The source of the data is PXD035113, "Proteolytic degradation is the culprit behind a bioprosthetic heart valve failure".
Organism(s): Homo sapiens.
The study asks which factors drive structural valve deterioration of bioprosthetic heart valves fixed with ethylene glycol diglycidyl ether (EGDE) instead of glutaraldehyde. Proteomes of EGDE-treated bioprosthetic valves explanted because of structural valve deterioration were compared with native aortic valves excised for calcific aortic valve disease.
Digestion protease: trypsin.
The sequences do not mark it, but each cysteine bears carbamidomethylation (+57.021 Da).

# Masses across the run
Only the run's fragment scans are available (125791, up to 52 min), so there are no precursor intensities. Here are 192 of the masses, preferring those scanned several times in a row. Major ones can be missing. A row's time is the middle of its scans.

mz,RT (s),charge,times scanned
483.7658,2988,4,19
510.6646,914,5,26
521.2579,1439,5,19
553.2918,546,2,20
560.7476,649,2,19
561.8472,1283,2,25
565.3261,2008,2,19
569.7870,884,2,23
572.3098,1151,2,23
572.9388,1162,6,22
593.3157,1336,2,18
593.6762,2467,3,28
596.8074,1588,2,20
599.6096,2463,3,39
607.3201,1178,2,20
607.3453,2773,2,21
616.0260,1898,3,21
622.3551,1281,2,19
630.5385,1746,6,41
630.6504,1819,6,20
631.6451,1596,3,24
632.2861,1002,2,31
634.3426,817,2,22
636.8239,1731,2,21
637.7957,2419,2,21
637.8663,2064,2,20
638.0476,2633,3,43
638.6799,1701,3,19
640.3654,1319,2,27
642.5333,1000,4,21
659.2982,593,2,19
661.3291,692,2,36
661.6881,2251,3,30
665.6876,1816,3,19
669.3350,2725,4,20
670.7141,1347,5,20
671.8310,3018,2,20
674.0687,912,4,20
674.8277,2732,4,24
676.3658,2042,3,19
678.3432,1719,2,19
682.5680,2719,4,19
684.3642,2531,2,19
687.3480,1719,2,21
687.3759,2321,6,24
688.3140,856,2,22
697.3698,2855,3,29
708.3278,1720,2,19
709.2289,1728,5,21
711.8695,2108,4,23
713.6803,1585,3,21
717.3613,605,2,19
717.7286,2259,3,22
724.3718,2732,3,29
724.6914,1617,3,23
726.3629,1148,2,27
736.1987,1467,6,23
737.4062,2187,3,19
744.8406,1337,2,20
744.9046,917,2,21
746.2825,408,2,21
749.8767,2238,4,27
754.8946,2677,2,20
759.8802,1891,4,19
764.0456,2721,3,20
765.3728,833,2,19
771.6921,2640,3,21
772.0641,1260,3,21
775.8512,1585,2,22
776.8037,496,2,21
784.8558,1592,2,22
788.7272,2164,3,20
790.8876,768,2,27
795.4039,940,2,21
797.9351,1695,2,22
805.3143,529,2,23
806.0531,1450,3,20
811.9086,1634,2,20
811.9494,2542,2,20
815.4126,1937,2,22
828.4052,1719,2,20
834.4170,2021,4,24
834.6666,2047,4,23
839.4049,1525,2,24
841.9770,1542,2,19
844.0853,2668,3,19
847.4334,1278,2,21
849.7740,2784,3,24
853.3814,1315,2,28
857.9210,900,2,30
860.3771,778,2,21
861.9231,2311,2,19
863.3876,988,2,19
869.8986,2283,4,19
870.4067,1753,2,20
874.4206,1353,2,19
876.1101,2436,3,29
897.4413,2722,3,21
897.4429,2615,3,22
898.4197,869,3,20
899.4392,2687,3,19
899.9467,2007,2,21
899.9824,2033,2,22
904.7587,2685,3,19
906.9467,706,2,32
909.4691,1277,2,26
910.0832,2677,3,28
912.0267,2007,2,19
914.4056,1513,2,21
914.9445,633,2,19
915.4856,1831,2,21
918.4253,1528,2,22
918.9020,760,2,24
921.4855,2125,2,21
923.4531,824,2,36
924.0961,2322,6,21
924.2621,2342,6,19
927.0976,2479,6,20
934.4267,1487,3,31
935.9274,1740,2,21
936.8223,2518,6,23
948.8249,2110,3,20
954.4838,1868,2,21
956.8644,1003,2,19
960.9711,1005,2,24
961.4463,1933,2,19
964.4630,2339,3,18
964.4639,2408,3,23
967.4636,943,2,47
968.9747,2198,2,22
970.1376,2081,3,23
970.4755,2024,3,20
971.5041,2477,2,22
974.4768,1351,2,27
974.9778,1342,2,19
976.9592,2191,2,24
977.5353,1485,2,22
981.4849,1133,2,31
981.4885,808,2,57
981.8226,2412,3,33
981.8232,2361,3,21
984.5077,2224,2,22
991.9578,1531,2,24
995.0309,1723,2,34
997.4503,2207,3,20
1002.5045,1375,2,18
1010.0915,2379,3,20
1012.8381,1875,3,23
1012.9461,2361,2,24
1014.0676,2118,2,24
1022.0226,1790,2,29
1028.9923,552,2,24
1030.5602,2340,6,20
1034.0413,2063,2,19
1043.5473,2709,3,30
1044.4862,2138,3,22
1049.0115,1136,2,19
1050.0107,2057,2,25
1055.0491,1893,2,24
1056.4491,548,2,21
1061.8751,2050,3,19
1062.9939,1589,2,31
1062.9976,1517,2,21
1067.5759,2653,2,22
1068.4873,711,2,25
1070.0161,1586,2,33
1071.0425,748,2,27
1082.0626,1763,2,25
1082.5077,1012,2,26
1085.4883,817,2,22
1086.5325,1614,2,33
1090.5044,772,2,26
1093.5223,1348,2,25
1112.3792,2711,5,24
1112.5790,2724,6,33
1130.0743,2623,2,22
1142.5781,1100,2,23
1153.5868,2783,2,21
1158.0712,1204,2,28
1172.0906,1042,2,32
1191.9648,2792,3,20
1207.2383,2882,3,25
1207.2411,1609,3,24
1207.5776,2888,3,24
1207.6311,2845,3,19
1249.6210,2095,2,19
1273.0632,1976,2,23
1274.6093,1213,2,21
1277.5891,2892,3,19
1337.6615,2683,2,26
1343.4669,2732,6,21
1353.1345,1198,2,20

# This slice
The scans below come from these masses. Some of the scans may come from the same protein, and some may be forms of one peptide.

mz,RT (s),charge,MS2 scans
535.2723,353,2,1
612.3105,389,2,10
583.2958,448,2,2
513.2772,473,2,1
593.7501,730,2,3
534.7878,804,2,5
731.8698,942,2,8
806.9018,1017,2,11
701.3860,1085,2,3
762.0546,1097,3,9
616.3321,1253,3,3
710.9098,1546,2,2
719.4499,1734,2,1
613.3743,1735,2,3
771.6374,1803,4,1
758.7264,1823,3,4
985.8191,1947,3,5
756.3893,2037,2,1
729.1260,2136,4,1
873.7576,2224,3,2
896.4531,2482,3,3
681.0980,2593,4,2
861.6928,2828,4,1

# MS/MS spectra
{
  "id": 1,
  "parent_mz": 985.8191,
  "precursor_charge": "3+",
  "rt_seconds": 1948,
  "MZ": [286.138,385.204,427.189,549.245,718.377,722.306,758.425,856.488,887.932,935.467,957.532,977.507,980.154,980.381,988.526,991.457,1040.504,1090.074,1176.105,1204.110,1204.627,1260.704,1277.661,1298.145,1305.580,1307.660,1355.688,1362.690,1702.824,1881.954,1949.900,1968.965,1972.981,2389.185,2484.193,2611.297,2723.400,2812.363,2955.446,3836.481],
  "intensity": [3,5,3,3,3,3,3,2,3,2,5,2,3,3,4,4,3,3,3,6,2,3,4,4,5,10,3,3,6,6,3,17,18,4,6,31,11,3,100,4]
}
Sequence: ACIGFGGNLVSIQNEKEQAFLTYHMK (60%)
Assignments:
- 549.245: b5
- 980.154: prec-NH3^3+
- 1090.074: y18^2+
- 1204.110: y21^2+
- 1277.661: y22^2+
- 1362.690: y24^2+
- 2389.185: y21-H2O
- 2611.297: y23
- 2955.446: prec

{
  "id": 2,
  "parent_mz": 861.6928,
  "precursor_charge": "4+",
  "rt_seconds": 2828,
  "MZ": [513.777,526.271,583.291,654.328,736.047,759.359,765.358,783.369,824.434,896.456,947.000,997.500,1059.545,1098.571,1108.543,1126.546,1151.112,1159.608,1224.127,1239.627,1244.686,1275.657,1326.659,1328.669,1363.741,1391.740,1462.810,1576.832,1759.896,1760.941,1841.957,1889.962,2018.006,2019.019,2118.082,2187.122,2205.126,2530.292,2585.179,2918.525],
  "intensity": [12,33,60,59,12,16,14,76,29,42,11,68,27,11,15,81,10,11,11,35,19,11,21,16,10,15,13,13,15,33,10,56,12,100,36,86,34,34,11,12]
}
Sequence: AKLDNNKELAFFANALEEVSIETIEAGFMTK (99%)
Assignments:
- 513.777: b9^2+
- 526.271: y4
- 583.291: y5
- 654.328: y6
- 765.358: y7-H2O
- 783.369: y7
- 824.434: b15^2+
- 896.456: y8
- 997.500: y9
- 1059.545: b19^2+
- 1108.543: y10-H2O
- 1126.546: y10
- 1159.608: b21^2+
- 1224.127: b22^2+
- 1239.627: y11
- 1326.659: y12
- 1363.741: a12
- 1391.740: b12
- 1576.832: b14
- 1760.941: b16
- 1889.962: b17
- 2019.019: b18
- 2118.082: b19
- 2187.122: b20-H2O
- 2205.126: b20
- 2530.292: b23-H2O
- 2918.525: b27

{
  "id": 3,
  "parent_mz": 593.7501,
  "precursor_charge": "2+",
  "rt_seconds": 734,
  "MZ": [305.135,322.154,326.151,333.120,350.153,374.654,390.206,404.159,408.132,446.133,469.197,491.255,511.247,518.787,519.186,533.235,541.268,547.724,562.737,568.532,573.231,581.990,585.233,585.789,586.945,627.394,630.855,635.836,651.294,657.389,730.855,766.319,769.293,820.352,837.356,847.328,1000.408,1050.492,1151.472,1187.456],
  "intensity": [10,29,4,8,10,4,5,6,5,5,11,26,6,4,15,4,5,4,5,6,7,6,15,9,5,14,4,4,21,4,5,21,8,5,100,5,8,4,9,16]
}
Sequence: WYADCTSAGR (99%)
Assignments:
- 322.154: a2
- 326.151: y6^2+
- 350.153: b2
- 374.654: y7-H2O^2+
- 390.206: y4
- 491.255: y5
- 585.233: prec-NH3^2+
- 651.294: y6
- 766.319: y7
- 837.356: y8
- 1000.408: y9

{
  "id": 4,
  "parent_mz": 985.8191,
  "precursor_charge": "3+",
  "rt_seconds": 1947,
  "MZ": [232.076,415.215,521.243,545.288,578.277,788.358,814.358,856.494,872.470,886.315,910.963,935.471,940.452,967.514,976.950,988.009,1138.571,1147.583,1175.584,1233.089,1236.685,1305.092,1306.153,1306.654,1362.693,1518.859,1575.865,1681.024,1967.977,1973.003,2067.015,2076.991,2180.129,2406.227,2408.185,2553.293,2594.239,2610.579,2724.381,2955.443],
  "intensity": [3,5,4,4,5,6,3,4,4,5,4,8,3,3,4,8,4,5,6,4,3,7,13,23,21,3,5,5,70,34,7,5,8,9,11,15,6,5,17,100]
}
Sequence: ACIGFGGNLVSIQNEKEQAFLTYHMK (60%)
Assignments:
- 232.076: b2
- 415.215: y3
- 578.277: y4
- 1138.571: y9
- 1175.584: y20^2+
- 1306.153: y23^2+
- 1306.654: y23^2+ M+1
- 1362.693: y24^2+
- 2724.381: y24
- 2955.443: prec

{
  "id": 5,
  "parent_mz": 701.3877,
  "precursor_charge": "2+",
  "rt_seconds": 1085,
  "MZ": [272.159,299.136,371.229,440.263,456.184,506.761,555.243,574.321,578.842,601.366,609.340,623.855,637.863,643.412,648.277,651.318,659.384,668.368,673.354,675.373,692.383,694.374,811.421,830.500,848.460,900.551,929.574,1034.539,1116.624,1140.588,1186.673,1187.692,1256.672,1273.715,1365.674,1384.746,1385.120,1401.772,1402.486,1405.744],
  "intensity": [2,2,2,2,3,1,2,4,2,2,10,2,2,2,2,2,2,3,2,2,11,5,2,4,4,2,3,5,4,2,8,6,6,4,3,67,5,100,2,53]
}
Sequence: QSGAEVKKPGSSVK (85%)
Assignments:
- 555.243: b6-NH3
- 574.321: y6
- 692.383: prec-H2O^2+
- 811.421: b8-NH3
- 830.500: y8
- 929.574: y9
- 1186.673: y12
- 1256.672: y13-NH3
- 1273.715: y13
- 1401.772: prec

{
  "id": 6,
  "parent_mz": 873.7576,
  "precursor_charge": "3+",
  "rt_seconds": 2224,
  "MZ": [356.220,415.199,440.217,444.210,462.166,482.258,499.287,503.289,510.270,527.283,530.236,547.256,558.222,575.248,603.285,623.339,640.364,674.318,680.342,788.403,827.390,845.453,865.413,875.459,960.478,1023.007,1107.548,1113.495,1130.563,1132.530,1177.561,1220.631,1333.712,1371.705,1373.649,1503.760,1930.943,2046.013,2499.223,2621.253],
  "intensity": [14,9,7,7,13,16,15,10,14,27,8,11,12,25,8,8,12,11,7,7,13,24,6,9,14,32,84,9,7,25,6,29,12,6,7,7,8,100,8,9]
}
Sequence: MSENIPNEVYALGAFDGLHTVEGR (60%)
Assignments:
- 462.166: b4
- 547.256: a5
- 558.222: b5-NH3
- 575.248: b5
- 680.342: y6-H2O
- 1023.007: y19^2+
- 1130.563: y10
- 1371.705: y13
- 1930.943: y18-NH3
Probable co-eluting peptide: IEGNLIFDPNNYLPK/2 at m/z 873.95, with b5 527.283, b6 640.364, y7 845.453, y8 960.478, y9 1107.548, y10 1220.631, y11 1333.712, b13 1503.760

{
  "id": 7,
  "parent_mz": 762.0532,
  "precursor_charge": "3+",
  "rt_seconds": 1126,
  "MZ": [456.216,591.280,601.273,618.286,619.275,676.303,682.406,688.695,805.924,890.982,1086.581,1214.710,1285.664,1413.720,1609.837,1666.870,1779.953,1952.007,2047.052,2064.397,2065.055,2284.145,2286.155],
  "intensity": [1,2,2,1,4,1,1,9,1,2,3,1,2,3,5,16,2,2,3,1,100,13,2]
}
Sequence: GYP(ox)GNIGPVGAAGAP(ox)GPHGPVGPAGK (30%)
Assignments:
- 601.273: b6-NH3
- 618.286: b6
- 688.695: y24^3+
- 1086.581: y12
- 1285.664: y15
- 1413.720: y17
- 1609.837: y19
- 1666.870: y20
- 1779.953: y21
- 2047.052: y24-NH3
- 2284.145: prec

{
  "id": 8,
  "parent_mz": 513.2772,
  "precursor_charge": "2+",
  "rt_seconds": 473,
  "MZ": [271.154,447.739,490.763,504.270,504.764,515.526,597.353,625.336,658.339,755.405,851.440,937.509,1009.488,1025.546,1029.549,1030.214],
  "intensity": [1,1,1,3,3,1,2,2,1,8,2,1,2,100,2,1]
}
Sequence: NRPSGIPER (85%)
Assignments:
- 271.154: b2
- 447.739: y8-NH3^2+
- 504.270: prec-H2O^2+
- 504.764: prec-NH3^2+
- 625.336: b6
- 658.339: y6
- 755.405: y7
- 851.440: b8
- 1025.546: prec

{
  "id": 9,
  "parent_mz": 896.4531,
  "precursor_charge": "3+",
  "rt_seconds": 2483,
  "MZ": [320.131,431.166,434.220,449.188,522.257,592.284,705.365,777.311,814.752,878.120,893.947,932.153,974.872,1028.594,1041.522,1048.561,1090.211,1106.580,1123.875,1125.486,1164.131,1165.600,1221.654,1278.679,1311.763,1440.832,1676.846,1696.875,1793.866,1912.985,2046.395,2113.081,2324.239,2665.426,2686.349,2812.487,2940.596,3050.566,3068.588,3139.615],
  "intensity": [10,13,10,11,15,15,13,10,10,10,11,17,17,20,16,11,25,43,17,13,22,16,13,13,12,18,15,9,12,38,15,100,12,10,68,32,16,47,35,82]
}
Sequence: MGSSLVSIESAAESSFLSYRVEPLK (60%)
Assignments:
- 1106.580: y20^2+
- 1278.679: y24^2+
- 1696.875: y15
- 1912.985: y17
- 2113.081: y19

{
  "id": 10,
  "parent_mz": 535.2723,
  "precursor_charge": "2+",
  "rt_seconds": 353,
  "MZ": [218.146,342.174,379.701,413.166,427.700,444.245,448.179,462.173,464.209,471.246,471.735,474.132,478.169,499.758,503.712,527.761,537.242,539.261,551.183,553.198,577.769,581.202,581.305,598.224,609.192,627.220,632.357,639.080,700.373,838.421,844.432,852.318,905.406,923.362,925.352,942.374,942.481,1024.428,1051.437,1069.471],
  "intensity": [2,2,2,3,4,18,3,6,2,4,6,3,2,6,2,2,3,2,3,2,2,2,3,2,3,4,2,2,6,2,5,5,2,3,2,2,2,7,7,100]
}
Sequence: AGPSGPAGKDGR (90%)
Assignments:
- 471.246: y10^2+
- 499.758: y11^2+
- 700.373: y7
- 844.432: y9

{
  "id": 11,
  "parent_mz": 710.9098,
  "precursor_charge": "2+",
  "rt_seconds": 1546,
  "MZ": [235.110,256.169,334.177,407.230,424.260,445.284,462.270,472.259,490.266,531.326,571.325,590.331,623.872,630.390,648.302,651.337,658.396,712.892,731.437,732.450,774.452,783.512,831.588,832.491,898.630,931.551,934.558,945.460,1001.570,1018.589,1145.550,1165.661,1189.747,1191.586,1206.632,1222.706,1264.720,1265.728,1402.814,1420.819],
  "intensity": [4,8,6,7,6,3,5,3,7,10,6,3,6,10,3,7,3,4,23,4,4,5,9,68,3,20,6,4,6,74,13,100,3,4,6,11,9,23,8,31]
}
Sequence: GVVFSVTTVDLKR (99%)
Assignments:
- 235.110: internal FS
- 256.169: b3
- 334.177: internal VFS
- 462.270: a5
- 472.259: b5-H2O
- 490.266: b5
- 531.326: y4
- 571.325: b6-H2O
- 623.872: y11-H2O^2+
- 630.390: y5
- 731.437: y6
- 832.491: y7
- 931.551: y8
- 1001.570: y9-NH3
- 1018.589: y9
- 1165.661: y10
- 1264.720: y11
- 1420.819: prec

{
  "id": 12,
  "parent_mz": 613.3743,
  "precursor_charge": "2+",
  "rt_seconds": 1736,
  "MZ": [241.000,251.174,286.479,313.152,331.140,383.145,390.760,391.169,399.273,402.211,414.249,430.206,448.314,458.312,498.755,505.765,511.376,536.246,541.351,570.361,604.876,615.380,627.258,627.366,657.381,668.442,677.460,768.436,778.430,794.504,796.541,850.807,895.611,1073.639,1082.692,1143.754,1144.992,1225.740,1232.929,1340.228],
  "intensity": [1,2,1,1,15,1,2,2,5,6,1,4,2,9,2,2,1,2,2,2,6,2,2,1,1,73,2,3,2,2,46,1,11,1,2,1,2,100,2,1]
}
Sequence: SGWVKPIIIGR (99%)
Assignments:
- 331.140: b3
- 402.211: a4
- 414.249: internal WVK
- 430.206: b4
- 448.314: y8^2+
- 458.312: y4
- 541.351: y9^2+
- 668.442: y6
- 768.436: b7
- 796.541: y7
- 895.611: y8
- 1225.740: prec

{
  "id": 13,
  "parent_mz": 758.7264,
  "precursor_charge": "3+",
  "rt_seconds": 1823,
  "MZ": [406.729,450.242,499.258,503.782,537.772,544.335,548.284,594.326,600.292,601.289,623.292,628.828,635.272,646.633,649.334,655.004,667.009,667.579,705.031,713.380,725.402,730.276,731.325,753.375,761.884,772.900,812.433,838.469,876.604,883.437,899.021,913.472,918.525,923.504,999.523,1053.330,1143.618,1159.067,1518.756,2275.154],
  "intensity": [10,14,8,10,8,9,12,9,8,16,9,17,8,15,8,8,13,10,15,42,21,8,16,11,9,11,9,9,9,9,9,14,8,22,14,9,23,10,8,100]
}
Sequence: YLWHIPLTYSTSSSNVIHR (90%)
Assignments:
- 406.729: y7^2+
- 450.242: y8^2+
- 503.782: b8-H2O^2+
- 594.326: b9^2+
- 600.292: b4
- 628.828: b10-H2O^2+
- 713.380: b5
- 725.402: y6
- 772.900: y14-NH3^2+
- 812.433: y7
- 923.504: b7
- 999.523: y17^2+

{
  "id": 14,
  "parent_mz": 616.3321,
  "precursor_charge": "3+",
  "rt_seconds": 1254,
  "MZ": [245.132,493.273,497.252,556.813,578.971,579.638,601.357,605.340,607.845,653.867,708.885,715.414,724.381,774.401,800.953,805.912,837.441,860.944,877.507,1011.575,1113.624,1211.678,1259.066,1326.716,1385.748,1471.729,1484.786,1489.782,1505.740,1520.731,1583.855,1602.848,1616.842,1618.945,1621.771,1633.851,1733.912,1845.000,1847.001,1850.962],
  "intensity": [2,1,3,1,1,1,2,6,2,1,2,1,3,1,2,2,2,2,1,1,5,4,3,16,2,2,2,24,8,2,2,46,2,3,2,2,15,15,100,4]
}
Sequence: LMIYEVSKRPSGVPDR (90%)
Assignments:
- 245.132: b2
- 1011.575: y9
- 1326.716: y12
- 1489.782: y13
- 1602.848: y14
- 1733.912: y15
- 1847.001: prec

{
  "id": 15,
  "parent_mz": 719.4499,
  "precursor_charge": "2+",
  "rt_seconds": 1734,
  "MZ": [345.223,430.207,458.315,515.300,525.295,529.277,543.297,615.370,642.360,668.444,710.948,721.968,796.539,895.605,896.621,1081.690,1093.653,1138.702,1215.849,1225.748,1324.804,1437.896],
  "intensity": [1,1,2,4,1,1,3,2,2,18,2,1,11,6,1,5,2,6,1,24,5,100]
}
Relative to scan 12, this peptide measures about 212.15 Da heavier. Shared peaks include that scan's y4, y6, y7 and y8. Moved by the same mass: scan 12's b3 to 543.297 (b5 here), b4 to 642.360 (b6 here).
Sequence: LVSGWVKPIIIGR (99%)
Assignments:
- 345.223: y3
- 430.207: internal VSGW
- 458.315: y4
- 515.300: a5
- 543.297: b5
- 642.360: b6
- 668.444: y6
- 710.948: prec-NH3^2+
- 796.539: y7
- 895.605: y8
- 1081.690: y9
- 1138.702: y10
- 1225.748: y11
- 1324.804: y12
- 1437.896: prec

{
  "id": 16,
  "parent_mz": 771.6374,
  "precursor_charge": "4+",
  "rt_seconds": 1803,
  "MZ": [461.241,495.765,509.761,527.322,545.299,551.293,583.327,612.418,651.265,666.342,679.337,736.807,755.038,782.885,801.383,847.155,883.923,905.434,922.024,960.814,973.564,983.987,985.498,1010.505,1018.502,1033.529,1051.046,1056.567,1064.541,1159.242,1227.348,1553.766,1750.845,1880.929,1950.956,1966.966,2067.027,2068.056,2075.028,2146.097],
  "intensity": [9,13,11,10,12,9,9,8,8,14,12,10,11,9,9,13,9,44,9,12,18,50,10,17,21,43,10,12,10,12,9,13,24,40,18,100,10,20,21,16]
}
Sequence: KACIGFGGNLVSIQNEKEQAFLTYHMK (60%)
Assignments:
- 461.241: y7-H2O^2+
- 509.761: b10^2+
- 883.923: y14^2+
- 905.434: b9
- 983.987: y16^2+
- 1010.505: y8
- 1018.502: b10
- 1033.529: y17^2+
- 1064.541: b20-NH3^2+
- 1966.966: y16

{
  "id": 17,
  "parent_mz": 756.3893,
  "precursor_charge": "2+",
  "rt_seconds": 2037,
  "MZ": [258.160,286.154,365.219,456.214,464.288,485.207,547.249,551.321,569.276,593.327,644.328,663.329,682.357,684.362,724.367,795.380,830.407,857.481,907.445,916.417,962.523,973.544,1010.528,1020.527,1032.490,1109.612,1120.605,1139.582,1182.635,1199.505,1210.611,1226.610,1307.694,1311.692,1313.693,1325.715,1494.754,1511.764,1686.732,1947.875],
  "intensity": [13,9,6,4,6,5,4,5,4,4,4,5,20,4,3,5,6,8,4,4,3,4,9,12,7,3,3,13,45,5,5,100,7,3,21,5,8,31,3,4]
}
Sequence: WVSESQIMSVAFK (90%)
Assignments:
- 258.160: a2
- 286.154: b2
- 365.219: y3
- 464.288: y4
- 551.321: y5
- 682.357: y6
- 830.407: b7
- 1010.528: y9
- 1139.582: y10
- 1226.610: y11
- 1511.764: prec

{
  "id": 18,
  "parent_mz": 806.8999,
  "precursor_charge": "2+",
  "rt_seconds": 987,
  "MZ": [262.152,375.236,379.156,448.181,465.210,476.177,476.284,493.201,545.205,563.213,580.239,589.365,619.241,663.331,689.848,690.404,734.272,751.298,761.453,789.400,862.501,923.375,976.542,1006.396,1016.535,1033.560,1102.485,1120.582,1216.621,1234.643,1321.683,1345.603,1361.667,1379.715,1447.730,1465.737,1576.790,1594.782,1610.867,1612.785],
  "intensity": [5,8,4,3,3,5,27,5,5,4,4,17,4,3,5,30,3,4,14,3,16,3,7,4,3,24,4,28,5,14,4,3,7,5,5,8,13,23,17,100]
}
Sequence: FSGSNSGNTATLTISR (99%)
Assignments:
- 262.152: y2
- 375.236: y3
- 379.156: b4
- 465.210: a5
- 476.177: b5-NH3
- 476.284: y4
- 493.201: b5
- 563.213: b6-NH3
- 580.239: b6
- 589.365: y5
- 619.241: b7-H2O
- 689.848: y14^2+
- 690.404: y6
- 734.272: b8-NH3
- 751.298: b8
- 761.453: y7
- 862.501: y8
- 923.375: b10
- 976.542: y9
- 1016.535: y10-NH3
- 1033.560: y10
- 1120.582: y11
- 1216.621: y12-H2O
- 1234.643: y12
- 1321.683: y13
- 1361.667: y14-NH3
- 1447.730: y15-H2O
- 1465.737: y15
- 1612.785: prec

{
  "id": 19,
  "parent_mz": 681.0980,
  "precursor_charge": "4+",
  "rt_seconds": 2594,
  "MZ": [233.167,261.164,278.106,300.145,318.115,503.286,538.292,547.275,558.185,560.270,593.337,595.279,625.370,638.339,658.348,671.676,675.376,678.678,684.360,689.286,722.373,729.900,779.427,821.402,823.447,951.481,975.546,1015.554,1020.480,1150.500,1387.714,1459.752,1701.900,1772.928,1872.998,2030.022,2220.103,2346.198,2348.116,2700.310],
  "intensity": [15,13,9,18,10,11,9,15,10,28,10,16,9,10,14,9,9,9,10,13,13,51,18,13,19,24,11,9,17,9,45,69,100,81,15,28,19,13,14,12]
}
Sequence: FIIEGMEEAGSVALEELVEKEKDR (90%)
Assignments:
- 233.167: a2
- 261.164: b2
- 503.286: b4
- 547.275: y4
- 658.348: y5-NH3
- 675.376: y5
- 729.900: y12^2+
- 779.427: y13^2+
- 951.481: y17^2+
- 1020.480: b9
- 1701.900: y15
- 1772.928: y16
- 2348.116: y21

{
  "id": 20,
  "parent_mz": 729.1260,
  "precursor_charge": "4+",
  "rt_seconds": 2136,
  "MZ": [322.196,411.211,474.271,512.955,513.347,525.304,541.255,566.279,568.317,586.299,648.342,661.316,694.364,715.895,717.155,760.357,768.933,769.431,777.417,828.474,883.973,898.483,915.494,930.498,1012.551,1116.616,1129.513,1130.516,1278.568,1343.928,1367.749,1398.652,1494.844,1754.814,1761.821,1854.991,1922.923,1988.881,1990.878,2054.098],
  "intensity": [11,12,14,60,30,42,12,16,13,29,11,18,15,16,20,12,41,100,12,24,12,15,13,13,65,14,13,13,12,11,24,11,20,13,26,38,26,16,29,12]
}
Sequence: LTGAGWGGCTVSMVPADKLPSFLANVHK (90%)
Assignments:
- 512.955: y14^3+
- 525.304: internal PADKL
- 568.317: y5
- 586.299: b6
- 768.933: y14^2+
- 828.474: y7
- 883.973: y16^2+
- 898.483: y8-NH3
- 915.494: y8
- 1012.551: y9
- 1129.513: b12-H2O
- 1130.516: b12-H2O M+1
- 1278.568: b13
- 2054.098: y19

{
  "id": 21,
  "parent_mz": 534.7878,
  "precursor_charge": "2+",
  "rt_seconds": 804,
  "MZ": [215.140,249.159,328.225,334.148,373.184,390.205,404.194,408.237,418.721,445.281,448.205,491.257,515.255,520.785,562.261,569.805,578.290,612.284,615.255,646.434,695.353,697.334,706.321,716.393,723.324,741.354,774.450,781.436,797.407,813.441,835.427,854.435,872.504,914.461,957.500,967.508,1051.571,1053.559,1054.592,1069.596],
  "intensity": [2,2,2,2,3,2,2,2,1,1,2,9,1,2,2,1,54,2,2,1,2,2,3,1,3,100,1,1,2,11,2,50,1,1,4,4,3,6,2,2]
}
Sequence: TLIYSTNTR (99%)
Assignments:
- 215.140: b2
- 328.225: b3
- 373.184: y3-NH3
- 390.205: y3
- 418.721: y7-H2O^2+
- 491.257: y4
- 578.290: y5
- 741.354: y6
- 854.435: y7
- 967.508: y8

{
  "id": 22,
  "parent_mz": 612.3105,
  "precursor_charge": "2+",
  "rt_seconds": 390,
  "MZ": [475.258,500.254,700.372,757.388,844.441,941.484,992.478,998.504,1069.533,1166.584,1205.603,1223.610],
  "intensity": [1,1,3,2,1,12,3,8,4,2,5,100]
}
Sequence: GPAGPSGPAGKDGR (99%)
Assignments:
- 475.258: y4
- 700.372: y7
- 757.388: y8
- 844.441: y9
- 941.484: y10
- 992.478: b12
- 998.504: y11
- 1069.533: y12
- 1166.584: y13
- 1223.610: prec

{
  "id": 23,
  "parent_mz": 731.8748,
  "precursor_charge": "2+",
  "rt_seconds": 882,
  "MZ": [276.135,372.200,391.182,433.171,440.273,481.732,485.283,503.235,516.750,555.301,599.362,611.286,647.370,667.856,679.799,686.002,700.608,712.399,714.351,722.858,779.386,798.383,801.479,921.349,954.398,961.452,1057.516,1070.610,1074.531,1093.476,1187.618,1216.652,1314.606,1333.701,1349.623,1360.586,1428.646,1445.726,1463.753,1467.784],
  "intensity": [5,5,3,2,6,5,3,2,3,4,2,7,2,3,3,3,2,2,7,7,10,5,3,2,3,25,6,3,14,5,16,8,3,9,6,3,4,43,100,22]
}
Sequence: QFLIYNEDHKR (99%)
Assignments:
- 276.135: b2
- 391.182: y6-NH3^2+
- 440.273: y3
- 555.301: y4
- 798.383: y6
- 961.452: y7
- 1057.516: y8-NH3
- 1074.531: y8
- 1187.618: y9

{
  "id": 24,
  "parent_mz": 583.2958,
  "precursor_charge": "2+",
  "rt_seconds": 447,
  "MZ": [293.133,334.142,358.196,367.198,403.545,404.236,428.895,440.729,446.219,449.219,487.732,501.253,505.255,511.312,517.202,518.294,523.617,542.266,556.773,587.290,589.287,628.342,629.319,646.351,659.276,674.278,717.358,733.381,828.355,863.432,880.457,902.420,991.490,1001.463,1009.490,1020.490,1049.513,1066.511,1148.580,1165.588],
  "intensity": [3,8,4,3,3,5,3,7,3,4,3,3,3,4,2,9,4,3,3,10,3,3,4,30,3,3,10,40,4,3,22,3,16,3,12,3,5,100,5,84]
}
Sequence: VGEFSGANKEK (99%)
Assignments:
- 334.142: internal GEF
- 358.196: y7-H2O^2+
- 367.198: y7^2+
- 440.729: y8^2+
- 505.255: y9^2+
- 518.294: y4
- 628.342: y6-H2O
- 629.319: y6-NH3
- 646.351: y6
- 733.381: y7
- 863.432: y8-NH3
- 880.457: y8
- 991.490: y9-H2O
- 1001.463: b10-H2O
- 1009.490: y9
- 1066.511: y10
- 1165.588: prec

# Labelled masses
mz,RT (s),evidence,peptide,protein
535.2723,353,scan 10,AGPSGPAGKDGR,COL1A2
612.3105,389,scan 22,GPAGPSGPAGKDGR,COL1A2
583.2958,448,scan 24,VGEFSGANKEK,TXN
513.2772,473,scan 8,NRPSGIPER,IGLV3-9 (or a close relative)
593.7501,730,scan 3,WYADCTSAGR,MRC1
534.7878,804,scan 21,TLIYSTNTR,IGLV8-61
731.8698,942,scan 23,QFLIYNEDHKR,MRC1
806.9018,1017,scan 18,FSGSNSGNTATLTISR,IGLV3-9 (or a close relative)
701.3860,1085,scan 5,QSGAEVKKPGSSVK,IGHV1-69D (or a close relative)
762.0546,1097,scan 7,GYP(ox)GNIGPVGAAGAP(ox)GPHGPVGPAGK (only a guess),"COL1A2, if the peptide is right"
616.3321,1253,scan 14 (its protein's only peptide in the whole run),LMIYEVSKRPSGVPDR,IGLV2-8 (rests on one peptide)
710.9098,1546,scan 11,GVVFSVTTVDLKR,CLIC4
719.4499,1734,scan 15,LVSGWVKPIIIGR,IDH1
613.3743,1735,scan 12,SGWVKPIIIGR,IDH1
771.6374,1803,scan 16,KACIGFGGNLVSIQNEKEQAFLTYHMK (uncertain),"MRC1, if the peptide is right"
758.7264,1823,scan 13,YLWHIPLTYSTSSSNVIHR,ERAP2
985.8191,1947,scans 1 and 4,ACIGFGGNLVSIQNEKEQAFLTYHMK (uncertain),"MRC1, if the peptide is right"
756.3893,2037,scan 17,WVSESQIMSVAFK,MRC1
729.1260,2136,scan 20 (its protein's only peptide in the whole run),LTGAGWGGCTVSMVPADKLPSFLANVHK,GALK2 (rests on one peptide)
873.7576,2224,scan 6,MSENIPNEVYALGAFDGLHTVEGR (uncertain),"VNN1, if the peptide is right"
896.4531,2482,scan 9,MGSSLVSIESAAESSFLSYRVEPLK (uncertain),"MRC1, if the peptide is right"
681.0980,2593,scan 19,FIIEGMEEAGSVALEELVEKEKDR,CNDP1
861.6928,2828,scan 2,AKLDNNKELAFFANALEEVSIETIEAGFMTK,IDH1

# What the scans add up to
- Scans 2, 12 and 15: 3 peptides of Isocitrate dehydrogenase [NADP] cytoplasmic (IDH1, O75874). These scans cover residues 120-132 and 344-374 of its 414 residues.
- Scans 3, 17 and 23: 3 peptides of Macrophage mannose receptor 1 (MRC1, P22897). These scans cover residues 24-34, 60-72 and 178-187 of its 1456 residues. Scans 1, 4, 9 and 16 may belong here too.
- Scans 8 and 18: 2 peptides of Immunoglobulin lambda variable 3-9 (IGLV3-9, A0A075B6K5). These scans cover residues 71-95 of its 115 residues. Each could also come from a close relative.
- Scans 10 and 22: 2 peptides of Collagen alpha-2(I) chain (COL1A2, P08123). These scans cover residues 1054-1067 of its 1366 residues. Scan 7 may belong here too.